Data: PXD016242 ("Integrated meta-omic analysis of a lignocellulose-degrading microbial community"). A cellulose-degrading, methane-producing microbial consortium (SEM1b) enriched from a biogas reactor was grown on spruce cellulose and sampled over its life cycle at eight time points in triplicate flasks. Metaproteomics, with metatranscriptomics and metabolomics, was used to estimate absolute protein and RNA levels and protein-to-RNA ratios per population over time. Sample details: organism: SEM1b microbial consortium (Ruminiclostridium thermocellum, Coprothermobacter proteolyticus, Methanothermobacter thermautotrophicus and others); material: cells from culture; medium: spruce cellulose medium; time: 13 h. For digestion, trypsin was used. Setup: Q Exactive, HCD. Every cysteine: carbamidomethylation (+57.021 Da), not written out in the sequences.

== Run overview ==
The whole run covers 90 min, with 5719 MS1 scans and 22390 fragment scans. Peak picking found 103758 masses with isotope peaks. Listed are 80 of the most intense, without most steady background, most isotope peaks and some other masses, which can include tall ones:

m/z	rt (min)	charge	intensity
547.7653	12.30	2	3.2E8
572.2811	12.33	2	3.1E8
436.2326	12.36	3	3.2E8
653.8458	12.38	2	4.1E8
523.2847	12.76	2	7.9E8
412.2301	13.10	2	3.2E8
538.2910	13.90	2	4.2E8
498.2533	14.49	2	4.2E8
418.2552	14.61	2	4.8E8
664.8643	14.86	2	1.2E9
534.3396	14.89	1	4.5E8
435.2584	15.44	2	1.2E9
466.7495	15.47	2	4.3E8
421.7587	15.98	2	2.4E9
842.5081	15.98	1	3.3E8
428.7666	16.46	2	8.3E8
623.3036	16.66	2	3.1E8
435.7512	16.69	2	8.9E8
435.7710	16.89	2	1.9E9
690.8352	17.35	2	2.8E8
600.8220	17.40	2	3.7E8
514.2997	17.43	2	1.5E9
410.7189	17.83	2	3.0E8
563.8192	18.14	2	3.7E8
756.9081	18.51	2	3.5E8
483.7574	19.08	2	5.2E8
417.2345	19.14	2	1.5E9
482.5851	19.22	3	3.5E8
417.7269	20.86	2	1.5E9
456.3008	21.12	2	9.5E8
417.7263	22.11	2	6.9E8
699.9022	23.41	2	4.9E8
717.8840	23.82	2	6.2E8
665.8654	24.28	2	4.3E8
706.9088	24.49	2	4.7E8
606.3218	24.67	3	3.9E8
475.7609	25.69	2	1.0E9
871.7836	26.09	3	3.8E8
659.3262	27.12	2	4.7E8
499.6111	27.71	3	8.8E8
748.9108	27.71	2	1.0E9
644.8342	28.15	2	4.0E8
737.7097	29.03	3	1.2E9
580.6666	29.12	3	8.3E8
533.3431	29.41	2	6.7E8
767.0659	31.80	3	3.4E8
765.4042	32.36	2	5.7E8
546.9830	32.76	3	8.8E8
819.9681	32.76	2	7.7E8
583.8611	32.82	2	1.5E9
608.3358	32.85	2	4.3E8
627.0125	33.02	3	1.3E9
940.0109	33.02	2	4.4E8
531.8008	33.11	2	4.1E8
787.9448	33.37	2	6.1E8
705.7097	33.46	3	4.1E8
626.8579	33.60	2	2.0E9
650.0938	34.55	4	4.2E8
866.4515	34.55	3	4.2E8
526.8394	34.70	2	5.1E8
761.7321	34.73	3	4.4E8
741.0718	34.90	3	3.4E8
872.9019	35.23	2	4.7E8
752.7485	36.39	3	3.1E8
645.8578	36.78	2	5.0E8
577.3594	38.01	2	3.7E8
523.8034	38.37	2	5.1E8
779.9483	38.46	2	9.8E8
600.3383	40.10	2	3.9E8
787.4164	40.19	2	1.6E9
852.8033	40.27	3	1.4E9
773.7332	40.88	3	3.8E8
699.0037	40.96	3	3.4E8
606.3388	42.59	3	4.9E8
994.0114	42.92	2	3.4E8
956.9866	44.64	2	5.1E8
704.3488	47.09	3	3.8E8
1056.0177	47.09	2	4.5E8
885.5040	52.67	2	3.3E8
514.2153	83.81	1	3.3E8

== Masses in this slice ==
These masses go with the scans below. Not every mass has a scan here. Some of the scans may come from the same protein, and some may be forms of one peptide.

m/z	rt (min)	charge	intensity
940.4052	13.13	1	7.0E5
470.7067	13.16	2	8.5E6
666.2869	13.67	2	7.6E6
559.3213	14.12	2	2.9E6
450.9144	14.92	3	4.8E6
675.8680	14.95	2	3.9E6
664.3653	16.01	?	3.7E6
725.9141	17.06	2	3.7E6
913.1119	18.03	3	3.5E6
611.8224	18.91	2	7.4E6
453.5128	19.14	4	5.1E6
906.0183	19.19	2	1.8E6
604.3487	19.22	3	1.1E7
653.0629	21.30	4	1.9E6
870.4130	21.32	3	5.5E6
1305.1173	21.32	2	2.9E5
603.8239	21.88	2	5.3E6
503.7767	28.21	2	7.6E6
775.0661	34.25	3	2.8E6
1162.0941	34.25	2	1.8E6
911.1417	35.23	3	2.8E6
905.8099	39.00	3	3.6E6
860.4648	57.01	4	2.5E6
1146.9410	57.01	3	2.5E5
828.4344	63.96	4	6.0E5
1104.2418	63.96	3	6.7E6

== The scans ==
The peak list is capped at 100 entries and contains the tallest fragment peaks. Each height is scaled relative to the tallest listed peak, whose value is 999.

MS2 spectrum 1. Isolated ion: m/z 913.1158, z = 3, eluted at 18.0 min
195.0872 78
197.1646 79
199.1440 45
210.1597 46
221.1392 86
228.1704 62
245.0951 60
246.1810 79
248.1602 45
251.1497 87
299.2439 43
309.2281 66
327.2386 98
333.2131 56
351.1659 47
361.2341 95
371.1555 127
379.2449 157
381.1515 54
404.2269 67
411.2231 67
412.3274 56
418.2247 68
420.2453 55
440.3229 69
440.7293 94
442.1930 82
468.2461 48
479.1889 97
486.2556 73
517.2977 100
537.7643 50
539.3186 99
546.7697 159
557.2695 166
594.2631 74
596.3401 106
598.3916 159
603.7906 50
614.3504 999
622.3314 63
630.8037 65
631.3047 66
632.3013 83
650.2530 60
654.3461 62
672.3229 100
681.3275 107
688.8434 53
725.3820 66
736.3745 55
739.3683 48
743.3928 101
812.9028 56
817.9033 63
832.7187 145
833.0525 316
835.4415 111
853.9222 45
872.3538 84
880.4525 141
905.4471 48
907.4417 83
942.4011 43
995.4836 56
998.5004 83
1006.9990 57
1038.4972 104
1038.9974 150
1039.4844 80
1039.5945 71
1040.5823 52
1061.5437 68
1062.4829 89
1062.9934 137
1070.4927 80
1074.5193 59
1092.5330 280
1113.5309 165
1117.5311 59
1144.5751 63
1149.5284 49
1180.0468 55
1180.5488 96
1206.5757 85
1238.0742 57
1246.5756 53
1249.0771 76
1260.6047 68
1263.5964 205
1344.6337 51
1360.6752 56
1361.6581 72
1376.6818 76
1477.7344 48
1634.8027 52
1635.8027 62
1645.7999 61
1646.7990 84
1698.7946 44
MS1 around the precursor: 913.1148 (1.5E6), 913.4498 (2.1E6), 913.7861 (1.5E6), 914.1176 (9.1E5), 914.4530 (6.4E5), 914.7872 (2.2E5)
Peak assignments:
  195.0872 int(HG)
  246.1810 y2
  251.1497 int(IH)
  333.2131 y3
  361.2341 b3-H2O
  379.2449 b3
  381.1515 int(HGAD)
  418.2247 b8²⁺
  420.2453 y4
  440.7293 y8²⁺
  468.2461 int(PPSSV)
  479.1889 int(PDHE)
  517.2977 y5
  537.7643 y10-H2O²⁺
  546.7697 y10²⁺
  557.2695 b10²⁺
  596.3401 y6-H2O
  603.7906 y11²⁺
  614.3504 y6
  622.3314 b6
  630.8037 b11²⁺
  631.3047 b11²⁺+i
  632.3013 y12²⁺
  672.3229 b12-H2O²⁺
  681.3275 b12²⁺
  688.8434 y13²⁺
  725.3820 y7-H2O
  736.3745 b7
  739.3683 y14²⁺
  743.3928 y7
  812.9028 y15²⁺
  832.7187 y23³⁺
  833.0525 y23³⁺+i
  835.4415 b8
  880.4525 y8
  907.4417 precursor-NH3³⁺
  995.4836 y9
  998.5004 b9
  1062.4829 b19²⁺
  1062.9934 b19²⁺+i
  1074.5193 y10-H2O
  1092.5330 y10
  1113.5309 b10
  1180.0468 y22²⁺
  1180.5488 y22²⁺+i
  1206.5757 y11
  1238.0742 b23-NH3²⁺
  1246.5756 b23²⁺
  1260.6047 b11
  1263.5964 y12
  1344.6337 b12-NH3
  1361.6581 b12
  1376.6818 y13
  1477.7344 y14
  1645.7999 b15
  1646.7990 b15+i
Proposed peptide: KIHGADNVYDFTLGNPDHEPPSSVK
ID confidence: confident
Source protein: Aminotransferase (Cthe_0580, A3DCY7, Acetivibrio thermocellus)
Likely interfering peptide: KVVISAPSADAPM[+15.9949]FVM[+15.9949]GVNHDKYTK [z=3] - b2 228.1704, y2 248.1602, b3 327.2386, y3 411.2231, b4 440.3229, y4 539.3186, b6 598.3916, y5 654.3461, y7 905.4471, y9 1061.5437, y14 1698.7946

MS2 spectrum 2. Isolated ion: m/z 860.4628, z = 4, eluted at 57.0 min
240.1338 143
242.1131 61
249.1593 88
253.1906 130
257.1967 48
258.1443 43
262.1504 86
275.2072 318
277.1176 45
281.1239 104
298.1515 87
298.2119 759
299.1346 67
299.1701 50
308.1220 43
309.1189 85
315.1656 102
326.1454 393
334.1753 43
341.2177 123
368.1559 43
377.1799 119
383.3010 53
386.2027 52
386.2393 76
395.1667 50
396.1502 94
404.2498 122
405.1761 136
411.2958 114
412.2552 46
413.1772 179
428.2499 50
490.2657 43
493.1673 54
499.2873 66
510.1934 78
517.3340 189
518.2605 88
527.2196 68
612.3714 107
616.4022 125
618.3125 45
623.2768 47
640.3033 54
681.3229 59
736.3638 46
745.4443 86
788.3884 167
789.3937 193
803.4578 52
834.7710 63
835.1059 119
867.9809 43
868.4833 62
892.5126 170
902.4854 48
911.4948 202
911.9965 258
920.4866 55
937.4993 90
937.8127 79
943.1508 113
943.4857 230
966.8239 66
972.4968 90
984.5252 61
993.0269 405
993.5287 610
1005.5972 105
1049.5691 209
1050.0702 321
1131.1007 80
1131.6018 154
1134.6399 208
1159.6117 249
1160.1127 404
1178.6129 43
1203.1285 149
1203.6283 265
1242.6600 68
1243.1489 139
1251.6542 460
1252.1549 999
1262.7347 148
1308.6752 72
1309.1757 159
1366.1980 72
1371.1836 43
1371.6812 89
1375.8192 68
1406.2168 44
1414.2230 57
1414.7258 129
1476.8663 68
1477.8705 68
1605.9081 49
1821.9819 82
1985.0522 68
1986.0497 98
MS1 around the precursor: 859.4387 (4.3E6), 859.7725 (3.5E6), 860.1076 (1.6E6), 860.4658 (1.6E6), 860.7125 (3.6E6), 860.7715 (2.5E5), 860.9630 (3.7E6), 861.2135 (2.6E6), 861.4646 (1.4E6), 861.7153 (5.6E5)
Peak assignments:
  240.1338 int(KE-H2O)
  242.1131 int(PSG)
  257.1967 y2-H2O
  258.1443 int(KE)
  275.2072 y2
  277.1176 int(FE)
  281.1239 int(NSP-H2O)
  298.2119 b3
  299.1346 int(NSP)
  308.1220 int(SGY)
  315.1656 int(INS)
  326.1454 int(PNN)
  334.1753 int(GYI)
  341.2177 int(IIN)
  383.3010 a4
  386.2393 y3-H2O
  404.2498 y3
  405.1761 int(PSGY)
  411.2958 b4
  413.1772 int(NSPN)
  428.2499 int(IINS)
  517.3340 y4
  518.2605 int(PSGYI)
  612.3714 b6
  616.4022 y5
  681.3229 int(PSGYIY)
  745.4443 y6
  803.4578 y13²⁺
  834.7710 y21³⁺
  835.1059 y21³⁺+i
  867.9809 y14²⁺
  868.4833 y14²⁺+i
  892.5126 y7
  902.4854 y15-H2O²⁺
  911.4948 y15²⁺
  911.9965 y15²⁺+i
  920.4866 b9-NH3
  943.1508 y24³⁺
  943.4857 y24³⁺+i
  993.0269 y16²⁺
  993.5287 y16²⁺+i
  1005.5972 y8
  1049.5691 y17²⁺
  1050.0702 y17²⁺+i
  1131.1007 y18²⁺
  1131.6018 y18²⁺+i
  1134.6399 y9
  1159.6117 y19²⁺
  1160.1127 y19²⁺+i
  1178.6129 b12
  1203.1285 y20²⁺
  1203.6283 y20²⁺+i
  1243.1489 y21-NH3²⁺
  1251.6542 y21²⁺
  1252.1549 y21²⁺+i
  1262.7347 y10
  1308.6752 y22²⁺
  1309.1757 y22²⁺+i
  1375.8192 y11
  1414.2230 y24²⁺
  1414.7258 y24²⁺+i
  1476.8663 y12
  1477.8705 y12+i
  1605.9081 y13
  1821.9819 y15
  1985.0522 y16
  1986.0497 y16+i
Proposed peptide: AIIINSPNNPSGYIYSEETLKEIFEVLEKK
ID confidence: fairly confident
Source protein: Aminotransferase (Cthe_0580, A3DCY7, Acetivibrio thermocellus)

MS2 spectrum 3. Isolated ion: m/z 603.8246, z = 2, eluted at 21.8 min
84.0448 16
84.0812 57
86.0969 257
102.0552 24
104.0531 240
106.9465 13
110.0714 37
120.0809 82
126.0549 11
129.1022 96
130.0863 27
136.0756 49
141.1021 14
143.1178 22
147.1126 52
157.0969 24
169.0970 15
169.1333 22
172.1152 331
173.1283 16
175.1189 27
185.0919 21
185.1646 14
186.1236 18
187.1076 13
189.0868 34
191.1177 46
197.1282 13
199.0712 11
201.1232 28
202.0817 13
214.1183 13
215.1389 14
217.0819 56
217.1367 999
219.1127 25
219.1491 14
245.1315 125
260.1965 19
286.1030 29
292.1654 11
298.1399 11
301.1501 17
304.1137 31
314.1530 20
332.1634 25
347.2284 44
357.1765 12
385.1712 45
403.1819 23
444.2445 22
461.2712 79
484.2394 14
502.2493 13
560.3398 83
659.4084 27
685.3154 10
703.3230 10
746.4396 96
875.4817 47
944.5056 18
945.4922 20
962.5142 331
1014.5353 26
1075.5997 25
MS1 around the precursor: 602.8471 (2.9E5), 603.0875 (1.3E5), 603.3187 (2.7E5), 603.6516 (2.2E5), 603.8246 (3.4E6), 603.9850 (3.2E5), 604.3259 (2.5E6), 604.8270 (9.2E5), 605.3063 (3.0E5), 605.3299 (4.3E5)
Peak assignments:
  84.0448 imm(E-H2O)
  84.0812 imm(K-NH3)
  86.0969 imm(L/I)
  102.0552 imm(E)
  104.0531 imm(M)
  129.1022 y1-H2O
  130.0863 y1-NH3
  147.1126 y1
  169.0970 int(SV-H2O)
  173.1283 int(IS-CO)
  186.1236 int(VN-CO)
  187.1076 int(SV)
  189.0868 int(SE-CO)
  199.0712 int(SE-H2O)
  201.1232 int(IS)
  202.0817 int(NS)
  214.1183 int(VN)
  217.0819 int(SE)
  217.1367 a2
  245.1315 b2
  260.1965 y2
  286.1030 int(SES-H2O)
  301.1501 int(VNS)
  304.1137 int(SES)
  314.1530 b3-H2O
  332.1634 b3
  347.2284 y3
  403.1819 int(SESV)
  444.2445 y4-NH3
  461.2712 y4
  560.3398 y5
  659.4084 y6
  746.4396 y7
  875.4817 y8
  944.5056 y9-H2O
  945.4922 y9-NH3
  962.5142 y9
  1075.5997 y10
Proposed peptide: MISESVVNSLK
ID confidence: confident
Source protein: Aminotransferase (Cthe_0580, A3DCY7, Acetivibrio thermocellus)

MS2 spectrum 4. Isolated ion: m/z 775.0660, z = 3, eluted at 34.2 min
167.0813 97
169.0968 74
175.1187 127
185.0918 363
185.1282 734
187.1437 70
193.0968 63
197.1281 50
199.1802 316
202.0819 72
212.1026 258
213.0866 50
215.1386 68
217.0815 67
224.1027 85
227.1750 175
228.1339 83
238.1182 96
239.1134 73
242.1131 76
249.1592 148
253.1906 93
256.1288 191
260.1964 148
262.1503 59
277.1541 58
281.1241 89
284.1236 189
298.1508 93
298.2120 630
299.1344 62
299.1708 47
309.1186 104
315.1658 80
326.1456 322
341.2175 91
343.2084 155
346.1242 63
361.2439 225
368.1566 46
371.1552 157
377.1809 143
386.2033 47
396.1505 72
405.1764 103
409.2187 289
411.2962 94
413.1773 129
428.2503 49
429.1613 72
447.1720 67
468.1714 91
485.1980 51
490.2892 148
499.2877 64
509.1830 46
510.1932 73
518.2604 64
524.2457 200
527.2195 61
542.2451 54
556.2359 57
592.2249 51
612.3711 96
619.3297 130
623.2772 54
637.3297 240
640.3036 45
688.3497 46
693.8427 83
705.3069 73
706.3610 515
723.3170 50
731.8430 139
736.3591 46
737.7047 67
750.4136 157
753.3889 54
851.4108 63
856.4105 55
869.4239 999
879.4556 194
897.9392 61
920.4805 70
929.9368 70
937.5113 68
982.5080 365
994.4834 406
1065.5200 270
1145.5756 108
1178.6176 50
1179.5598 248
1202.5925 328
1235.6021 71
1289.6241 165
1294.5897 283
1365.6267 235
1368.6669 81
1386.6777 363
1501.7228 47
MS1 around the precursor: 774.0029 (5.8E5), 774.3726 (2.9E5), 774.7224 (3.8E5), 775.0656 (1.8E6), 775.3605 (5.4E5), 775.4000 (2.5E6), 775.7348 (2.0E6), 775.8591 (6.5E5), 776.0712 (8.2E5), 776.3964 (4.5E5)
Compared with scan 2, the neutral mass is about 1115.65 Da lighter. Shared peaks include scan 2's b3, b4, b6 and b12. Moved by the same mass, divided by the ion's charge: scan 2's y16 to 869.4239 (y7 here), y21²⁺ to 693.8427 (y12²⁺ here), y24²⁺ to 856.4105 (y15²⁺ here).
Peak assignments:
  185.1282 b2
  224.1027 int(PSG-H2O)
  242.1131 int(PSG)
  260.1964 y2
  281.1241 int(NSP-H2O)
  298.2120 b3
  299.1344 int(NSP)
  315.1658 int(INS)
  326.1456 int(PNN)
  341.2175 int(IIN)
  346.1242 int(SEE)
  361.2439 y3
  405.1764 int(PSGY)
  411.2962 b4
  413.1773 int(NSPN)
  428.2503 int(IINS)
  447.1720 int(SEET)
  490.2892 y4
  518.2604 int(PSGYI)
  612.3711 b6
  619.3297 y5
  688.3497 y6-H2O
  693.8427 y12²⁺
  706.3610 y6
  851.4108 y7-H2O
  856.4105 y15²⁺
  869.4239 y7
  920.4805 b9-NH3
  937.5113 b9
  982.5080 y8
  1145.5756 y9
  1178.6176 b12
  1202.5925 y10
  1289.6241 y11
  1368.6669 y12-H2O
  1386.6777 y12
Proposed peptide: AIIINSPNNPSGYIYSEETLK
ID confidence: confident
Source protein: Aminotransferase (Cthe_0580, A3DCY7, Acetivibrio thermocellus)

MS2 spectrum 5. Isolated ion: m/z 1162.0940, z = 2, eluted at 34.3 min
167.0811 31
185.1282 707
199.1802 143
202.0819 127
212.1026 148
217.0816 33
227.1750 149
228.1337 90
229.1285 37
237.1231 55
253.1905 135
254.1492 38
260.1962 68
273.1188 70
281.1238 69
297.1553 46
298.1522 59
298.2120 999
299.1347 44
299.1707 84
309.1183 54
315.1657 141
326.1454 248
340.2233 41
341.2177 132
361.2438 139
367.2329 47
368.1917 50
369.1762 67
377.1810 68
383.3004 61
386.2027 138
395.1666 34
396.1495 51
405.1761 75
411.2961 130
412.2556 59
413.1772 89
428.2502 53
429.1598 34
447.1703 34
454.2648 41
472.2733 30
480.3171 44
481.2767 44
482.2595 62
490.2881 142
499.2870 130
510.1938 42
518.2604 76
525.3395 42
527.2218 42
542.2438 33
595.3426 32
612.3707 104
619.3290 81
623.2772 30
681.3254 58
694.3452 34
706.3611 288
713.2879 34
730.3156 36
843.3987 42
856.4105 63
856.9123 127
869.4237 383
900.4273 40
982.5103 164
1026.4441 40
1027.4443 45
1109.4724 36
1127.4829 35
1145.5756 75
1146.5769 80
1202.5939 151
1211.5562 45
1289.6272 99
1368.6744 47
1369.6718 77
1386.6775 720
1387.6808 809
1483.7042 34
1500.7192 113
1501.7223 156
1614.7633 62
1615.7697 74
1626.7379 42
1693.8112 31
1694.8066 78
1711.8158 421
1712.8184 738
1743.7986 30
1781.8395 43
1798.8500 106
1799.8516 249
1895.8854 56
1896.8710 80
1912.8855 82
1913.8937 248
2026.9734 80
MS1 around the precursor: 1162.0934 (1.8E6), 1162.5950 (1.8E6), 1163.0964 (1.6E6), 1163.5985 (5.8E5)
Same neutral mass as scan 4, at another charge and at about the same time. Shared peaks include that scan's y6, y7, y8, y9, y10, y11, y12 and y15²⁺.
Peak assignments:
  185.1282 b2
  199.1802 int(II-CO)
  202.0819 int(NS)
  212.1026 int(PN)
  217.0816 int(SE)
  227.1750 int(II)
  228.1337 int(IN)
  260.1962 y2
  281.1238 int(NSP-H2O)
  297.1553 int(INS-H2O)
  298.2120 b3
  299.1347 int(NSP)
  315.1657 int(INS)
  326.1454 int(PNN)
  341.2177 int(IIN)
  361.2438 y3
  383.3004 a4
  405.1761 int(PSGY)
  411.2961 b4
  413.1772 int(NSPN)
  428.2502 int(IINS)
  447.1703 int(SEET)
  472.2733 y4-H2O
  490.2881 y4
  518.2604 int(PSGYI)
  525.3395 b5
  595.3426 b6-NH3
  612.3707 b6
  619.3290 y5
  681.3254 int(PSGYIY)
  706.3611 y6
  856.4105 y15²⁺
  856.9123 y15²⁺+i
  869.4237 y7
  982.5103 y8
  1145.5756 y9
  1146.5769 y9+i
  1202.5939 y10
  1289.6272 y11
  1368.6744 y12-H2O
  1369.6718 y12-H2O+i
  1386.6775 y12
  1387.6808 y12+i
  1483.7042 y13-NH3
  1500.7192 y13
  1501.7223 y13+i
  1614.7633 y14
  1615.7697 y14+i
  1693.8112 y15-H2O
  1711.8158 y15
  1712.8184 y15+i
  1798.8500 y16
  1912.8855 y17
Proposed peptide: AIIINSPNNPSGYIYSEETLK
ID confidence: confident
Source protein: Aminotransferase (Cthe_0580, A3DCY7, Acetivibrio thermocellus)

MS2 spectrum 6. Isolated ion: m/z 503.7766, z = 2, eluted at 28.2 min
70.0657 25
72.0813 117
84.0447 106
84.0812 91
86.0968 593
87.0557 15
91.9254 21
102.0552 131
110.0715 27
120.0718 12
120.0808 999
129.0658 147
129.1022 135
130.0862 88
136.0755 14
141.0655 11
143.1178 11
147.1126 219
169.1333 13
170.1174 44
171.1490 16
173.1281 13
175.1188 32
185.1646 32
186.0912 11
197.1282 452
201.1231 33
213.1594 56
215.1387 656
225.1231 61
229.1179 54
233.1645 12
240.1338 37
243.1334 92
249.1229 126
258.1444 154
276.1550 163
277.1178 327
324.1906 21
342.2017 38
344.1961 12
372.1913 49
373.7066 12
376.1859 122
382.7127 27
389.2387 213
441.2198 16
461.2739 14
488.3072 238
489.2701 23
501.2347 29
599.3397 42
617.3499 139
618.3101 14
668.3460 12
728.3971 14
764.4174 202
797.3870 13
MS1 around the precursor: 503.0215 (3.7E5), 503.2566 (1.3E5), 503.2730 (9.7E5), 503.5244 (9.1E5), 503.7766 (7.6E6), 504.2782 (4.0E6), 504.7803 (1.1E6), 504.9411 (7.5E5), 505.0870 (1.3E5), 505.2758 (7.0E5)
Peak assignments:
  72.0813 imm(V)
  84.0447 imm(E-H2O)
  84.0812 imm(K-NH3)
  86.0968 imm(L/I)
  102.0552 a1
  120.0808 imm(F)
  129.1022 y1-H2O
  130.0862 y1-NH3
  147.1126 y1
  185.1646 int(VL-CO)
  201.1231 int(EV-CO)
  213.1594 int(VL)
  215.1387 a2
  225.1231 b2-H2O
  229.1179 int(EV)
  243.1334 b2
  249.1229 int(FE-CO)
  258.1444 y2-H2O
  276.1550 y2
  277.1178 int(FE)
  324.1906 int(EVL-H2O)
  342.2017 int(EVL)
  372.1913 b3-H2O
  373.7066 y6-H2O²⁺
  376.1859 int(FEV)
  382.7127 y6²⁺
  389.2387 y3
  488.3072 y4
  489.2701 int(IFEV)
  501.2347 b4-H2O
  599.3397 y5-H2O
  617.3499 y5
  618.3101 b5
  764.4174 y6
Proposed peptide: EIFEVLEK
ID confidence: confident
Source protein: Aminotransferase (Cthe_0580, A3DCY7, Acetivibrio thermocellus)

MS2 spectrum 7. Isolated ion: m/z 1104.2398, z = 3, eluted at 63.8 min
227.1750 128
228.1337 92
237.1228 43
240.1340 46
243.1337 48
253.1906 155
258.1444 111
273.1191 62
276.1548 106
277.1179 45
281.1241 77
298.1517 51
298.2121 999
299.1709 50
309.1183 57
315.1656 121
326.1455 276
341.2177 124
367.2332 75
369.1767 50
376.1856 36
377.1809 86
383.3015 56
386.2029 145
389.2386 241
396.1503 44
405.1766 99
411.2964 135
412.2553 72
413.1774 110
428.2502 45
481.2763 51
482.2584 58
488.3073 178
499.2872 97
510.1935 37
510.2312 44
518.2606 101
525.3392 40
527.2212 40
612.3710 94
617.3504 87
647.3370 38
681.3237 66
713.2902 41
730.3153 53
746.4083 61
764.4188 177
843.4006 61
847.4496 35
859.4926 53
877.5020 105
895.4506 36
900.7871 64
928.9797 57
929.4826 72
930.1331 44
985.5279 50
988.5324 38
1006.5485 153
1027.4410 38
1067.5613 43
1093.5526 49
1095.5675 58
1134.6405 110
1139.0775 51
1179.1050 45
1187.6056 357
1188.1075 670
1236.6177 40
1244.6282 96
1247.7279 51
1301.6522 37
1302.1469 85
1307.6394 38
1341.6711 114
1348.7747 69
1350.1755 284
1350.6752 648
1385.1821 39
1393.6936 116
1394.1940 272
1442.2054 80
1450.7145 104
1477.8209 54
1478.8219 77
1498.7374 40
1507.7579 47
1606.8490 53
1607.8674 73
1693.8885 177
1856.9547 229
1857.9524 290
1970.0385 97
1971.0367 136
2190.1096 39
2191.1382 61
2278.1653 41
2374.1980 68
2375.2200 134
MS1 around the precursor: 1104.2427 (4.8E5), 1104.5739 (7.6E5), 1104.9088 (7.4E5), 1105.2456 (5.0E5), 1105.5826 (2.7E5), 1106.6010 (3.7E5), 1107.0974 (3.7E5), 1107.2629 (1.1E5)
Relative to scan 2, the neutral mass is about 128.12 Da lighter. Shared peaks include scan 2's b3, b4 and b6. Shifted by that mass, divided by the ion's charge: scan 2's y15 to 1693.8885 (y14 here), y15²⁺ to 847.4496 (y14²⁺ here), y16 to 1856.9547 (y15 here), y16²⁺ to 928.9797 (y15²⁺ here), y17²⁺ to 985.5279 (y16²⁺ here).
Peak assignments:
  227.1750 int(II)
  228.1337 int(IN)
  243.1337 int(EI)
  258.1444 y2-H2O
  276.1548 y2
  277.1179 int(FE)
  298.2121 b3
  315.1656 int(INS)
  326.1455 int(PNN)
  341.2177 int(IIN)
  376.1856 int(FEV)
  383.3015 a4
  389.2386 y3
  405.1766 int(PSGY)
  411.2964 b4
  413.1774 int(NSPN)
  428.2502 int(IINS)
  488.3073 y4
  510.2312 int(PNNPS)
  518.2606 int(PSGYI)
  525.3392 b5
  612.3710 b6
  617.3504 y5
  681.3237 int(PSGYIY)
  746.4083 y6-H2O
  764.4188 y6
  847.4496 y14²⁺
  859.4926 y7-H2O
  877.5020 y7
  928.9797 y15²⁺
  929.4826 y15²⁺+i
  985.5279 y16²⁺
  988.5324 y8-H2O
  1006.5485 y8
  1095.5675 y18²⁺
  1134.6405 y9
  1139.0775 y19²⁺
  1187.6056 y20²⁺
  1188.1075 y20²⁺+i
  1244.6282 y21²⁺
  1247.7279 y10
  1301.6522 y22²⁺
  1302.1469 y22²⁺+i
  1341.6711 b13
  1348.7747 y11
  1350.1755 y23²⁺
  1350.6752 y23²⁺+i
  1385.1821 y24-NH3²⁺
  1393.6936 y24²⁺
  1394.1940 y24²⁺+i
  1442.2054 y25-NH3²⁺
  1450.7145 y25²⁺
  1477.8209 y12
  1478.8219 y12+i
  1498.7374 y26-NH3²⁺
  1606.8490 y13
  1693.8885 y14
  1856.9547 y15
  1857.9524 y15+i
  1970.0385 y16
  1971.0367 y16+i
  2190.1096 y18
  2374.1980 y20
  2375.2200 y20+i
Proposed peptide: AIIINSPNNPSGYIYSEETLKEIFEVLEK
ID confidence: confident
Source protein: Aminotransferase (Cthe_0580, A3DCY7, Acetivibrio thermocellus)

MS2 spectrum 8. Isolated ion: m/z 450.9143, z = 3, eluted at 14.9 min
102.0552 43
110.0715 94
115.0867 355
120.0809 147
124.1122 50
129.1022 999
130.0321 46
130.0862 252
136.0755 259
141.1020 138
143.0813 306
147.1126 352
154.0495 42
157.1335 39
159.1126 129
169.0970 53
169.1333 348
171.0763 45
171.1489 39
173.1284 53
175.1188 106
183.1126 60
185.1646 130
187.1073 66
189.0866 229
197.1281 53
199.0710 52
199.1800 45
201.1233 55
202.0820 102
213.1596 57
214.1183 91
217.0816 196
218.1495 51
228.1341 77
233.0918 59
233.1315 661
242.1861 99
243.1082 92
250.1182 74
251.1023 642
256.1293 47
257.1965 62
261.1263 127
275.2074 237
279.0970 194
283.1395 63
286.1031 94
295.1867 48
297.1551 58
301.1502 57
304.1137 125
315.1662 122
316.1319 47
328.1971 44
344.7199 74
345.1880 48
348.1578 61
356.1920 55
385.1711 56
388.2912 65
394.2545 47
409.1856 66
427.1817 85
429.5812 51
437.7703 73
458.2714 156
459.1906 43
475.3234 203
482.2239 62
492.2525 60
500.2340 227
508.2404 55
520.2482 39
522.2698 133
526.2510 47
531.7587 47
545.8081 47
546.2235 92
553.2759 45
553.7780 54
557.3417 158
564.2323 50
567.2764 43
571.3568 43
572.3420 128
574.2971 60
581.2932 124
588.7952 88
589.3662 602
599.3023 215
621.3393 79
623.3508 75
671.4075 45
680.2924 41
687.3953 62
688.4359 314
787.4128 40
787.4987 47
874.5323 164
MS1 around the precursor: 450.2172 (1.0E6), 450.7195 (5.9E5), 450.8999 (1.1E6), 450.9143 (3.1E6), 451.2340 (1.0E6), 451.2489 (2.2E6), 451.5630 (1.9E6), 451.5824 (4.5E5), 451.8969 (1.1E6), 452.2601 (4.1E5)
Peak assignments:
  102.0552 imm(E)
  129.1022 y1-H2O
  130.0862 y1-NH3
  147.1126 y1
  197.1281 b2-CH4SO
  233.1315 a2
  257.1965 y2-H2O
  261.1263 b2
  275.2074 y2
  283.1395 int(VNS-H2O)
  286.1031 int(SES-H2O)
  295.1867 y5²⁺
  297.1551 int(NSL-H2O)
  301.1502 int(VNS)
  304.1137 int(SES)
  315.1662 int(NSL)
  344.7199 y6²⁺
  348.1578 b3
  388.2912 y3
  394.2545 y7²⁺
  429.5812 precursor-CH4SO³⁺
  437.7703 y8²⁺
  459.1906 b4-H2O
  475.3234 y4
  500.2340 b5-CH4SO
  545.8081 y10²⁺
  546.2235 b5-H2O
  564.2323 b5
  571.3568 y5-H2O
  572.3420 y5-NH3
  589.3662 y5
  599.3023 b6-CH4SO
  671.4075 y6-NH3
  688.4359 y6
  787.4987 y7
  874.5323 y8
Proposed peptide: M[+15.9949]ISESVVNSLKK
ID confidence: confident
Source protein: Aminotransferase (Cthe_0580, A3DCY7, Acetivibrio thermocellus)

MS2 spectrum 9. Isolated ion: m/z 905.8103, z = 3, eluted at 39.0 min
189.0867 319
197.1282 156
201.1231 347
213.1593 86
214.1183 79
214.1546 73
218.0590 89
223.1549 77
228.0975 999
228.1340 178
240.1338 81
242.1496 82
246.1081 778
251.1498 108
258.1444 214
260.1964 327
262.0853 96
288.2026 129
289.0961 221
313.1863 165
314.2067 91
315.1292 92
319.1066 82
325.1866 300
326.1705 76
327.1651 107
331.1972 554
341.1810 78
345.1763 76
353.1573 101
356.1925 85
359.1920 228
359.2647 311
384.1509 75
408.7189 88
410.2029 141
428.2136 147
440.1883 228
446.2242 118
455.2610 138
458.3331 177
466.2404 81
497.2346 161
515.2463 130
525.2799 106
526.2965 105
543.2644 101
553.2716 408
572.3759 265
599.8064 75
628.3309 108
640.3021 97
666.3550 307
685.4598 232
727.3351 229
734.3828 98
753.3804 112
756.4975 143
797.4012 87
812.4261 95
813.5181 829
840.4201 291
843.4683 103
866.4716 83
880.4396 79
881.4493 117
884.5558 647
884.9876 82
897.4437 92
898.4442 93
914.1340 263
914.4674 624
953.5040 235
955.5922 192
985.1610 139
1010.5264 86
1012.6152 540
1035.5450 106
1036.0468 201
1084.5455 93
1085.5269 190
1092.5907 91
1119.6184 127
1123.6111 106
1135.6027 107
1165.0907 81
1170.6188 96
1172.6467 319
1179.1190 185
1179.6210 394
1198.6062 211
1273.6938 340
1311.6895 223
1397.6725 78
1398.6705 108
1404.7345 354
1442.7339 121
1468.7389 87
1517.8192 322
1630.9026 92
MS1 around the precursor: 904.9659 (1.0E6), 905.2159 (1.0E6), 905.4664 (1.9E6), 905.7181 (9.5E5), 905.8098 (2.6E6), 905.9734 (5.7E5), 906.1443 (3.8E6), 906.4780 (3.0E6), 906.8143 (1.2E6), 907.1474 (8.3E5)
Peak assignments:
  189.0867 b2
  201.1231 int(LS)
  213.1593 int(VL)
  214.1183 int(NV)
  218.0590 int(CG)
  223.1549 int(HI-CO)
  228.0975 b3-H2O
  228.1340 int(LN)
  240.1338 int(SGL-H2O)
  242.1496 int(GAL)
  246.1081 b3
  251.1498 int(HI)
  258.1444 int(SGL)
  260.1964 y2
  262.0853 int(TC)
  289.0961 int(CGA)
  313.1863 int(NVV)
  319.1066 int(TCG)
  331.1972 a4
  341.1810 b4-H2O
  345.1763 int(SGLS)
  353.1573 int(SQH)
  356.1925 int(GALN)
  359.1920 b4
  359.2647 y3
  428.2136 b5-H2O
  440.1883 int(SSQH)
  446.2242 b5
  458.3331 y4
  466.2404 int(SQHI)
  515.2463 b6-H2O
  543.2644 b11²⁺
  572.3759 y5
  599.8064 b12²⁺
  628.3309 b7-H2O
  685.4598 y6
  756.4975 y7
  813.5181 y8
  884.5558 y9
  955.5922 y10
  1012.6152 y11
  1035.5450 y20²⁺
  1036.0468 y20²⁺+i
  1085.5269 b11
  1135.6027 y22²⁺
  1172.6467 y12
  1179.1190 y23²⁺
  1179.6210 y23²⁺+i
  1198.6062 b12
  1273.6938 y13
  1311.6895 b13
  1404.7345 y14
  1442.7339 b14
  1517.8192 y15
  1630.9026 y16
Proposed peptide: TSGLSSISSQHIIMTCGAAGALNVVLK
ID confidence: confident
Source protein: Aminotransferase (Cthe_0580, A3DCY7, Acetivibrio thermocellus)

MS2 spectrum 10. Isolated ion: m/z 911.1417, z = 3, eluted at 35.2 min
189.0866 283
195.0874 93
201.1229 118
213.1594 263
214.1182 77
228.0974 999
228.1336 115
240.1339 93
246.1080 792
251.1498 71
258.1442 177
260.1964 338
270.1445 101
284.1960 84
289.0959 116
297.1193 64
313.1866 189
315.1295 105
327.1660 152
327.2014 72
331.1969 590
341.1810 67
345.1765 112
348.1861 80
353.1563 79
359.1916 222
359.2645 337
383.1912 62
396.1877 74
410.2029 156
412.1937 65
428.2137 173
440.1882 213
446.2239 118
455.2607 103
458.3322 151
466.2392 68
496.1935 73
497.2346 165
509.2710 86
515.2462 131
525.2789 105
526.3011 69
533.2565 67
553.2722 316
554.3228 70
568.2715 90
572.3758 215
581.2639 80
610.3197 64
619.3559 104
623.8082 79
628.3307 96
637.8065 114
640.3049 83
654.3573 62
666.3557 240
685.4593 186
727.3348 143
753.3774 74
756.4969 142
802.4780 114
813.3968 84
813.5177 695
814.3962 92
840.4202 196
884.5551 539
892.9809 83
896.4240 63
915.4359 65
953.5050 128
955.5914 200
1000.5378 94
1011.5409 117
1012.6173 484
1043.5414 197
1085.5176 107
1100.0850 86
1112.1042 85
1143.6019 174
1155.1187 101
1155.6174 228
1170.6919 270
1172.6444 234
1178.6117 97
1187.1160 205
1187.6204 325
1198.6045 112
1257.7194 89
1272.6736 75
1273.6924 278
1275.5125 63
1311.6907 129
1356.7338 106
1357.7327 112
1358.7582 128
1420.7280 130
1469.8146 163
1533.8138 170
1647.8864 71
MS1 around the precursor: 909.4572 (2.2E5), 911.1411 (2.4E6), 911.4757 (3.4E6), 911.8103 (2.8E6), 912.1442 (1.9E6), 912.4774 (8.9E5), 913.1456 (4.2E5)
Against scan 9, this peptide measures about 15.99 Da heavier. The peaks in common include scan 9's y6, y7, y8, y9, y10, y11, y12 and y13. Moved by the same mass, divided by the ion's charge: that scan's y14 to 1420.7280, y15 to 1533.8138, y20²⁺ to 1043.5414, y22²⁺ to 1143.6019, y23²⁺ to 1187.1160.
Peak assignments:
  189.0866 b2
  201.1229 int(LS)
  213.1594 int(VL)
  214.1182 int(NV)
  228.0974 b3-H2O
  228.1336 int(LN)
  240.1339 int(SGL-H2O)
  246.1080 b3
  251.1498 int(HI)
  258.1442 int(SGL)
  260.1964 y2
  289.0959 int(CGA)
  313.1866 int(NVV)
  327.2014 int(LNV)
  331.1969 a4
  341.1810 b4-H2O
  345.1765 int(SGLS)
  353.1563 int(SQH)
  359.1916 b4
  359.2645 y3
  428.2137 b5-H2O
  440.1882 int(SSQH)
  446.2239 b5
  458.3322 y4
  466.2392 int(SQHI)
  515.2462 b6-H2O
  533.2565 b6
  572.3758 y5
  628.3307 b7-H2O
  685.4593 y6
  756.4969 y7
  813.5177 y8
  884.5551 y9
  915.4359 b18-H2O²⁺
  955.5914 y10
  1011.5409 y20-CH4SO²⁺
  1012.6173 y11
  1043.5414 y20²⁺
  1085.5176 b11
  1100.0850 y21²⁺
  1143.6019 y22²⁺
  1155.1187 y23-CH4SO²⁺
  1155.6174 y12-NH3
  1172.6444 y12
  1178.6117 y23-NH3²⁺
  1187.1160 y23²⁺
  1187.6204 y23²⁺+i
  1198.6045 b12
  1273.6924 y13
  1311.6907 b13
  1356.7338 y14-CH4SO
  1357.7327 y14-CH4SO+i
  1420.7280 y14
  1469.8146 y15-CH4SO
  1533.8138 y15
Proposed peptide: TSGLSSISSQHIIM[+15.9949]TCGAAGALNVVLK
ID confidence: confident
Source protein: Aminotransferase (Cthe_0580, A3DCY7, Acetivibrio thermocellus)

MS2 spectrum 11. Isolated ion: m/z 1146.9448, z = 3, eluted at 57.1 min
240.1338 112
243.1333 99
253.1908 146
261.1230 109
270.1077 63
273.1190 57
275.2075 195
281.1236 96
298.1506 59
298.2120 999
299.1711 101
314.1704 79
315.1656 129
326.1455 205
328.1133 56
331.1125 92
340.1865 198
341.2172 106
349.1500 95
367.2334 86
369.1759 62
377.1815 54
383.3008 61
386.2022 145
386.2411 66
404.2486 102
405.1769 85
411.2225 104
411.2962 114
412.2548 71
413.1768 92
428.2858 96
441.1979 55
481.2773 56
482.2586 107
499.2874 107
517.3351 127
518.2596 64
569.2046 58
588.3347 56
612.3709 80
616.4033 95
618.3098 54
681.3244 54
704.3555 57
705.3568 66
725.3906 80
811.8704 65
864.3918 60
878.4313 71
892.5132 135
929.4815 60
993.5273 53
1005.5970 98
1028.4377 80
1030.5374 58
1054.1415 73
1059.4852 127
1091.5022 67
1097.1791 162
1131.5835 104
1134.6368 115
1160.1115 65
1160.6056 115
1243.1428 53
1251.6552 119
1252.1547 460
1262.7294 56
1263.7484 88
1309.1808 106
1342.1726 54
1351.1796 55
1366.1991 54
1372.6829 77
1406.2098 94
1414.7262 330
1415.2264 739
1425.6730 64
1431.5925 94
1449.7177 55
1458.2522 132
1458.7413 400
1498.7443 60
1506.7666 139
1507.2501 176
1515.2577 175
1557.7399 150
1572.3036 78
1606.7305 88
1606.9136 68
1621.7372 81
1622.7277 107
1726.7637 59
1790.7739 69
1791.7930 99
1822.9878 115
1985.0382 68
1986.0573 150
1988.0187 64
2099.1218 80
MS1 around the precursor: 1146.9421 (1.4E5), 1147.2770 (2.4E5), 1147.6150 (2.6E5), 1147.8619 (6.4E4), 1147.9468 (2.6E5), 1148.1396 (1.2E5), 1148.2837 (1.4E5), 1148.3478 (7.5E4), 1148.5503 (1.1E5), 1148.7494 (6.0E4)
The same neutral mass as scan 2, at another charge and at about the same time. Recurring here: that scan's y4, y5, y7, y8, y9, y10, y16 and y21²⁺.
Peak assignments:
  275.2075 y2
  298.2120 b3
  315.1656 int(INS)
  326.1455 int(PNN)
  341.2172 int(IIN)
  383.3008 a4
  386.2411 y3-H2O
  404.2486 y3
  405.1769 int(PSGY)
  411.2962 b4
  413.1768 int(NSPN)
  517.3351 y4
  518.2596 int(PSGYI)
  612.3709 b6
  616.4033 y5
  681.3244 int(PSGYIY)
  892.5132 y7
  1005.5970 y8
  1134.6368 y9
  1160.6056 b12-H2O
  1243.1428 y21-NH3²⁺
  1251.6552 y21²⁺
  1262.7294 y10
  1985.0382 y16
  1986.0573 y16+i
Proposed peptide: AIIINSPNNPSGYIYSEETLKEIFEVLEKK
ID confidence: fairly confident
Source protein: Aminotransferase (Cthe_0580, A3DCY7, Acetivibrio thermocellus)

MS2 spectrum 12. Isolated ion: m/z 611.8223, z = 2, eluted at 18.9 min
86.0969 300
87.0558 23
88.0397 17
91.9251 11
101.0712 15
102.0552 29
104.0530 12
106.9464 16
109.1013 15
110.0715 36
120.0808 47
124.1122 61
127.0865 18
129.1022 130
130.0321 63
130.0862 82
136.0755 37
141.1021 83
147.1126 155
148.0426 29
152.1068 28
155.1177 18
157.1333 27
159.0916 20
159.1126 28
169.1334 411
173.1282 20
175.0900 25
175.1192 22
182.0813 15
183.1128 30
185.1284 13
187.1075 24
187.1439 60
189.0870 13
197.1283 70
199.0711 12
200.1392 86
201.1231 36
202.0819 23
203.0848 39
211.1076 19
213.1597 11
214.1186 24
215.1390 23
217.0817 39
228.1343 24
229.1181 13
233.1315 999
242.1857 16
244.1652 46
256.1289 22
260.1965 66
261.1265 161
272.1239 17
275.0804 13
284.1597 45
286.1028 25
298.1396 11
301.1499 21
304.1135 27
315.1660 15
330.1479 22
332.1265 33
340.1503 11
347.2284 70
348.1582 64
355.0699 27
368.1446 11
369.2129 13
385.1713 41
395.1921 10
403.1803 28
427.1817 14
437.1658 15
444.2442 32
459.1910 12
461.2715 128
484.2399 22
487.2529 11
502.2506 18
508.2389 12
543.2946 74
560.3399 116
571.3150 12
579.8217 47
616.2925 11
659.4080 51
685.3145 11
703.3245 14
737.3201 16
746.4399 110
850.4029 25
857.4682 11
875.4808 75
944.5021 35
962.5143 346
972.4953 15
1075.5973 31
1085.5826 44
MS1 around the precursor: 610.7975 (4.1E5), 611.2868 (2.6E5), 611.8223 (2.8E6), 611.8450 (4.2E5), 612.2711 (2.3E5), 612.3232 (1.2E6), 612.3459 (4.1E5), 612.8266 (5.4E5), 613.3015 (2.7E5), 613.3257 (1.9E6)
Against scan 3, the neutral mass is about 16.00 Da heavier. Recurring here: scan 3's y3, y4, y5, y6, y7, y8, y9 and y10. Moved by the same mass: scan 3's b2 to 261.1265, b3 to 348.1582.
Peak assignments:
  86.0969 imm(L/I)
  87.0558 imm(N)
  102.0552 imm(E)
  104.0530 imm(M)
  129.1022 y1-H2O
  130.0862 y1-NH3
  147.1126 y1
  159.1126 int(SV-CO)
  173.1282 int(IS-CO)
  183.1128 int(IS-H2O)
  187.1075 int(SV)
  189.0870 int(SE-CO)
  197.1283 b2-CH4SO
  199.0711 int(SE-H2O)
  201.1231 int(IS)
  202.0819 int(NS)
  214.1186 int(VN)
  217.0817 int(SE)
  233.1315 a2
  242.1857 y2-H2O
  260.1965 y2
  261.1265 b2
  284.1597 b3-CH4SO
  286.1028 int(SES-H2O)
  301.1499 int(VNS)
  304.1135 int(SES)
  315.1660 int(NSL)
  330.1479 b3-H2O
  347.2284 y3
  348.1582 b3
  403.1803 int(SESV)
  444.2442 y4-NH3
  459.1910 b4-H2O
  461.2715 y4
  560.3399 y5
  579.8217 precursor-CH4SO²⁺
  659.4080 y6
  746.4399 y7
  857.4682 y8-H2O
  875.4808 y8
  944.5021 y9-H2O
  962.5143 y9
  1075.5973 y10
Proposed peptide: M[+15.9949]ISESVVNSLK
ID confidence: confident
Source protein: Aminotransferase (Cthe_0580, A3DCY7, Acetivibrio thermocellus)

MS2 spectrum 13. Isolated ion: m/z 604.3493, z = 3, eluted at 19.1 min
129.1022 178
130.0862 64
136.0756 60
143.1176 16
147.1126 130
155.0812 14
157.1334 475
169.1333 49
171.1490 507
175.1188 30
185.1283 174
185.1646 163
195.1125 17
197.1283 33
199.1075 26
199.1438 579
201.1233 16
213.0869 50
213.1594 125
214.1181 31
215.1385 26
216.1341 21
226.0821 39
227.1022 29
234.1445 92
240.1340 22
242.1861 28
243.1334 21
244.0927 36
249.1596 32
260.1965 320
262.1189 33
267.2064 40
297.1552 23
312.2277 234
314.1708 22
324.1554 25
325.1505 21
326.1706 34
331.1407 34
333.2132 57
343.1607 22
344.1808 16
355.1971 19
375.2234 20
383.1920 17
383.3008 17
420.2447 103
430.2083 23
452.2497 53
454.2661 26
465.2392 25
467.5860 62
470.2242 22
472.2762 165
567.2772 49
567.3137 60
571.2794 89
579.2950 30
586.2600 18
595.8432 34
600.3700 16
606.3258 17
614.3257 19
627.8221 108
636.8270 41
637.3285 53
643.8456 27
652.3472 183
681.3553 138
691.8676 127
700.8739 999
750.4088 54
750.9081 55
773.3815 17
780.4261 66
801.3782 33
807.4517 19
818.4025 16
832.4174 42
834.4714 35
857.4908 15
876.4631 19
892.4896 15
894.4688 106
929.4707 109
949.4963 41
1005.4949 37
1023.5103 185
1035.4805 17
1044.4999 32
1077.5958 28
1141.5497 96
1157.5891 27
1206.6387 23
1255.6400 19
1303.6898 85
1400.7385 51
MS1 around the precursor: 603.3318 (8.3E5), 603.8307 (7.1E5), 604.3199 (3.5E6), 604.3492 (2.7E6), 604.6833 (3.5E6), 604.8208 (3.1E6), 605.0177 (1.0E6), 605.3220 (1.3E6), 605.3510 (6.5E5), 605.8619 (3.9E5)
Peak assignments:
  129.1022 y1-H2O
  130.0862 y1-NH3
  147.1126 y1
  169.1333 int(VP-CO)
  171.1490 a2
  185.1646 int(VI-CO)
  195.1125 int(PP)
  197.1283 int(VP)
  199.1075 int(PE-CO)
  199.1438 b2
  213.0869 int(PD)
  213.1594 int(VI)
  227.1022 int(PE)
  242.1861 y2-H2O
  260.1965 y2
  312.2277 b3
  324.1554 int(PPE)
  326.1706 int(PDL)
  355.1971 int(PEK)
  375.2234 y3
  452.2497 int(PPEK)
  454.2661 y4-H2O
  470.2242 int(PEKD)
  472.2762 y4
  567.2772 int(PPEKD)
  600.3700 y5
  652.3472 y11²⁺
  691.8676 y12-H2O²⁺
  700.8739 y12²⁺
  750.4088 y13²⁺
  750.9081 y13²⁺+i
  834.4714 y7
  949.4963 y8
  1077.5958 y9
  1206.6387 y10
  1303.6898 y11
  1400.7385 y12
Proposed peptide: VVIVPPEKDSFKPDLK
ID confidence: confident
Source protein: Aminotransferase (Cthe_0580, A3DCY7, Acetivibrio thermocellus)

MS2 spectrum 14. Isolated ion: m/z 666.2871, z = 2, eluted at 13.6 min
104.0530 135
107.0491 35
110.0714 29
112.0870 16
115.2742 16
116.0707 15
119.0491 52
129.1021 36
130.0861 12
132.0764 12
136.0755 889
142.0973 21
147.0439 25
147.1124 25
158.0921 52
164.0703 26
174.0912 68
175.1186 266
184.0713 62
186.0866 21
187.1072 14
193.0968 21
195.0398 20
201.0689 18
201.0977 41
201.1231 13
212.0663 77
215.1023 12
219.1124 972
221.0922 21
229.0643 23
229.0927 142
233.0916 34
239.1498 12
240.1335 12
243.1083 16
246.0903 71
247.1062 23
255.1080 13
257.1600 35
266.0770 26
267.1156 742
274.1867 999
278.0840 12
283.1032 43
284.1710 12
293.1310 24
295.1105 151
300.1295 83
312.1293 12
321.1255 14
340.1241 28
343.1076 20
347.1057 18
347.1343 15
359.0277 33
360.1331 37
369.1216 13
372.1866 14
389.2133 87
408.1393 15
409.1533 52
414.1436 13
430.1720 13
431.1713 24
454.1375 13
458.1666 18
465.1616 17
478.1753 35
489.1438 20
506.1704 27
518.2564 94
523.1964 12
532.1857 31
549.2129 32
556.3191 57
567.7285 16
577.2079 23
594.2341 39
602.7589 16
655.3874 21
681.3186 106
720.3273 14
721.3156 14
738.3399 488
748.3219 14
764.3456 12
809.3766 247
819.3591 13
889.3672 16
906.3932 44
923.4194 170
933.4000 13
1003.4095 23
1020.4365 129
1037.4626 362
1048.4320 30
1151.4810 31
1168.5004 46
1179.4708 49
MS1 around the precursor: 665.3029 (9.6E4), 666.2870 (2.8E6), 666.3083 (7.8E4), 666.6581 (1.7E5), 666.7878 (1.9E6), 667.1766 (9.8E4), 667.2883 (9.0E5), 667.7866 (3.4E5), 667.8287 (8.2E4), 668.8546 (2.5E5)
Peak assignments:
  104.0530 imm(M)
  112.0870 imm(R-NH3)
  136.0755 imm(Y)
  158.0921 y1-NH3
  175.1186 y1
  186.0866 int(NA)
  187.1072 int(DV-CO)
  193.0968 int(GY-CO)
  201.0977 int(NN-CO)
  215.1023 int(DV)
  221.0922 int(GY)
  229.0927 int(NN)
  243.1083 int(NAG)
  246.0903 int(MN)
  257.1600 y2-NH3
  267.1156 a2
  274.1867 y2
  295.1105 b2
  300.1295 int(NNA)
  360.1331 int(MNN)
  372.1866 y3-NH3
  389.2133 y3
  408.1393 int(YED)
  409.1533 b3
  431.1713 int(MNNA)
  465.1616 int(GYED)
  506.1704 b4-NH3
  518.2564 y4
  523.1964 b4
  577.2079 b5-NH3
  594.2341 b5
  681.3186 y5
  720.3273 y6-H2O
  721.3156 y6-NH3
  738.3399 y6
  809.3766 y7
  906.3932 y8-NH3
  923.4194 y8
  1020.4365 y9-NH3
  1037.4626 y9
  1151.4810 y10-NH3
  1168.5004 y10
Proposed peptide: YMNNAGYEDVR
ID confidence: confident
Source protein: Aminotransferase (Cthe_0580, A3DCY7, Acetivibrio thermocellus)

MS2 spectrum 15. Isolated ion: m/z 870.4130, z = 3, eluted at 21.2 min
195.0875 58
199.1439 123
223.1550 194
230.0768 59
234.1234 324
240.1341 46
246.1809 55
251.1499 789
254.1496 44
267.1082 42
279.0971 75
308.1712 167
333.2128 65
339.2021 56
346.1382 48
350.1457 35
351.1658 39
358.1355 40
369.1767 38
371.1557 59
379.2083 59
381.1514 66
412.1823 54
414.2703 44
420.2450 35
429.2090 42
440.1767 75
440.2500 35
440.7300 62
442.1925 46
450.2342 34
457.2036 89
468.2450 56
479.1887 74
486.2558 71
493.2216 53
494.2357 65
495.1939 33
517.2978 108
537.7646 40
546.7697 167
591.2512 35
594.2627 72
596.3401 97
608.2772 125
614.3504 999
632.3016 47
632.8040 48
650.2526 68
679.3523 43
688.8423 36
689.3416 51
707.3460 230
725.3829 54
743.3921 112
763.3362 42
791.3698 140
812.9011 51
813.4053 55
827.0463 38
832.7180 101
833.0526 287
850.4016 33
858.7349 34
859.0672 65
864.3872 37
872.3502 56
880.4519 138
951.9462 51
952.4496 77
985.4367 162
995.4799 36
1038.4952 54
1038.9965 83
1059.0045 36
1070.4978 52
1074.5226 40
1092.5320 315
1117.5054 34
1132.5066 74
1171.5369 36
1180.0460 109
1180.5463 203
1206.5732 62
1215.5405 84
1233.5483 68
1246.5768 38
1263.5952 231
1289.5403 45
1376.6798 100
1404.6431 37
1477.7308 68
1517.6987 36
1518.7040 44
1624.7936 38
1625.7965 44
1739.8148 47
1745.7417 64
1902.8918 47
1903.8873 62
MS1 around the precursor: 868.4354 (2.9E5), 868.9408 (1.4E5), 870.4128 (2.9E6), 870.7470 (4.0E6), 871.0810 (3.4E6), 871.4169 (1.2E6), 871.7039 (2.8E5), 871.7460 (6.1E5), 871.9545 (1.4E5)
Against scan 1, the neutral mass is about 128.11 Da lighter. The peaks in common include scan 1's y12, y12²⁺, y13, y13²⁺, y14, y15²⁺, y22²⁺ and y23³⁺. Moved by the same mass, divided by the ion's charge: scan 1's b6 to 494.2357 (b5 here), b7 to 608.2772 (b6 here), b8 to 707.3460 (b7 here), b10 to 985.4367 (b9 here), b10²⁺ to 493.2216 (b9²⁺ here).
Peak assignments:
  195.0875 int(HG)
  223.1550 a2
  230.0768 int(DN)
  246.1809 y2
  251.1499 b2
  267.1082 int(HE)
  279.0971 int(YD)
  308.1712 b3
  333.2128 y3
  350.1457 int(PDH)
  358.1355 int(GADN)
  369.1767 int(PPSS)
  379.2083 b4
  381.1514 int(HGAD)
  420.2450 y4
  440.7300 y8²⁺
  468.2450 int(PPSSV)
  479.1887 int(PDHE)
  493.2216 b9²⁺
  494.2357 b5
  517.2978 y5
  537.7646 y10-H2O²⁺
  546.7697 y10²⁺
  591.2512 b6-NH3
  596.3401 y6-H2O
  608.2772 b6
  614.3504 y6
  632.3016 y12²⁺
  632.8040 y12²⁺+i
  679.3523 a7
  688.8423 y13²⁺
  689.3416 b7-H2O
  707.3460 b7
  725.3829 y7-H2O
  743.3921 y7
  812.9011 y15²⁺
  813.4053 y15²⁺+i
  832.7180 y23³⁺
  833.0526 y23³⁺+i
  880.4519 y8
  951.9462 y17²⁺
  952.4496 y17²⁺+i
  985.4367 b9
  995.4799 y9
  1074.5226 y10-H2O
  1092.5320 y10
  1132.5066 b10
  1171.5369 y22-NH3²⁺
  1180.0460 y22²⁺
  1180.5463 y22²⁺+i
  1206.5732 y11
  1215.5405 b11-H2O
  1233.5483 b11
  1246.5768 y12-NH3
  1263.5952 y12
  1376.6798 y13
  1477.7308 y14
  1517.6987 b14
  1518.7040 b14+i
  1624.7936 y15
  1625.7965 y15+i
  1739.8148 y16
  1902.8918 y17
  1903.8873 y17+i
Proposed peptide: IHGADNVYDFTLGNPDHEPPSSVK
ID confidence: confident
Source protein: Aminotransferase (Cthe_0580, A3DCY7, Acetivibrio thermocellus)

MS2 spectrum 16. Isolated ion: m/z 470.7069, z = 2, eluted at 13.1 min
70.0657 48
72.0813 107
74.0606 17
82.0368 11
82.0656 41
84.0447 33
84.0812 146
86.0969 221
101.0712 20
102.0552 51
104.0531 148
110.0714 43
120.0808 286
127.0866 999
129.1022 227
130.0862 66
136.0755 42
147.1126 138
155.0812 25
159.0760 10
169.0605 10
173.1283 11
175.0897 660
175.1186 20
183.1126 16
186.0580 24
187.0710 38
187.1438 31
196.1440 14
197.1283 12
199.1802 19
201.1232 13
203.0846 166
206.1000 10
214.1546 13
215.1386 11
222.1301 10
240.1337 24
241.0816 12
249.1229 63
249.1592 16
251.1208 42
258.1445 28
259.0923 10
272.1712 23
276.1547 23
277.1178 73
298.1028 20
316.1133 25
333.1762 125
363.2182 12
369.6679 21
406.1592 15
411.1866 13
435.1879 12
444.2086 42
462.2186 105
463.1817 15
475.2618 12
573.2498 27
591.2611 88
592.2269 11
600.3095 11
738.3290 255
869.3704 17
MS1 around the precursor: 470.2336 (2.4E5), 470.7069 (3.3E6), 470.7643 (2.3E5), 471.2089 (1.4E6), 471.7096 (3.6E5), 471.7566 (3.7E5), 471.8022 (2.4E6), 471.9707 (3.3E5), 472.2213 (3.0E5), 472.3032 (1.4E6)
Peak assignments:
  84.0447 imm(E-H2O)
  84.0812 imm(K-NH3)
  102.0552 imm(E)
  104.0531 imm(M)
  120.0808 imm(F)
  129.1022 y1-H2O
  130.0862 y1-NH3
  147.1126 y1
  159.0760 int(EG-CO)
  169.0605 int(EG-H2O)
  175.0897 a2
  187.0710 int(EG)
  203.0846 b2
  241.0816 int(EE-H2O)
  249.1229 int(FE-CO)
  258.1445 y2-H2O
  259.0923 int(EE)
  276.1547 y2
  277.1178 int(FE)
  298.1028 int(EEG-H2O)
  316.1133 int(EEG)
  333.1762 y3
  369.6679 y6²⁺
  406.1592 int(FEE)
  435.1879 y7²⁺
  444.2086 y4-H2O
  462.2186 y4
  463.1817 int(FEEG)
  573.2498 y5-H2O
  591.2611 y5
  738.3290 y6
  869.3704 y7
Proposed peptide: AMFEEGEK
ID confidence: confident
Source protein: Aminotransferase (Cthe_0580, A3DCY7, Acetivibrio thermocellus)

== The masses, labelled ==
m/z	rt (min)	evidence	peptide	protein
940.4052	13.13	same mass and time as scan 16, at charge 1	AMFEEGEK	Aminotransferase (A3DCY7)
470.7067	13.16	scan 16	AMFEEGEK	Aminotransferase (A3DCY7)
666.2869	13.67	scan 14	YMNNAGYEDVR	Aminotransferase (A3DCY7)
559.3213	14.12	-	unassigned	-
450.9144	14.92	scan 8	M[+15.9949]ISESVVNSLKK	Aminotransferase (A3DCY7)
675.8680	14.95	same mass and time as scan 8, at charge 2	M[+15.9949]ISESVVNSLKK	Aminotransferase (A3DCY7)
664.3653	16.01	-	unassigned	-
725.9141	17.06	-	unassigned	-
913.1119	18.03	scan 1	KIHGADNVYDFTLGNPDHEPPSSVK	Aminotransferase (A3DCY7)
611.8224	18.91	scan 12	M[+15.9949]ISESVVNSLK	Aminotransferase (A3DCY7)
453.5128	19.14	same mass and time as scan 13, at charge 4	VVIVPPEKDSFKPDLK	Aminotransferase (A3DCY7)
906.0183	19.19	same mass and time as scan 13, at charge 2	VVIVPPEKDSFKPDLK	Aminotransferase (A3DCY7)
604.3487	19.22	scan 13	VVIVPPEKDSFKPDLK	Aminotransferase (A3DCY7)
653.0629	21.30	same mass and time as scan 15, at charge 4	IHGADNVYDFTLGNPDHEPPSSVK	Aminotransferase (A3DCY7)
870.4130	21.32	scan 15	IHGADNVYDFTLGNPDHEPPSSVK	Aminotransferase (A3DCY7)
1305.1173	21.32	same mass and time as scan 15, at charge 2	IHGADNVYDFTLGNPDHEPPSSVK	Aminotransferase (A3DCY7)
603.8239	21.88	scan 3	MISESVVNSLK	Aminotransferase (A3DCY7)
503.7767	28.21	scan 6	EIFEVLEK	Aminotransferase (A3DCY7)
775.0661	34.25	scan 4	AIIINSPNNPSGYIYSEETLK	Aminotransferase (A3DCY7)
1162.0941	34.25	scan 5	AIIINSPNNPSGYIYSEETLK	Aminotransferase (A3DCY7)
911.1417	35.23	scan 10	TSGLSSISSQHIIM[+15.9949]TCGAAGALNVVLK	Aminotransferase (A3DCY7)
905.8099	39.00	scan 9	TSGLSSISSQHIIMTCGAAGALNVVLK	Aminotransferase (A3DCY7)
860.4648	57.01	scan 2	AIIINSPNNPSGYIYSEETLKEIFEVLEKK	Aminotransferase (A3DCY7)
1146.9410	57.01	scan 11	AIIINSPNNPSGYIYSEETLKEIFEVLEKK	Aminotransferase (A3DCY7)
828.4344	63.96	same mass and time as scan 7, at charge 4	AIIINSPNNPSGYIYSEETLKEIFEVLEK	Aminotransferase (A3DCY7)
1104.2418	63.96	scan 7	AIIINSPNNPSGYIYSEETLKEIFEVLEK	Aminotransferase (A3DCY7)

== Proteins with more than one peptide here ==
- Scans 1, 2, 3, 4, 5, 6, 7, 8, 9, 10, 11, 12, 13, 14, 15 and 16: 12 peptides of Aminotransferase (Cthe_0580, A3DCY7, Acetivibrio thermocellus). These scans cover residues 1-12, 18-25, 28-52, 69-79, 89-115, 145-160 and 172-201 of its 397 residues.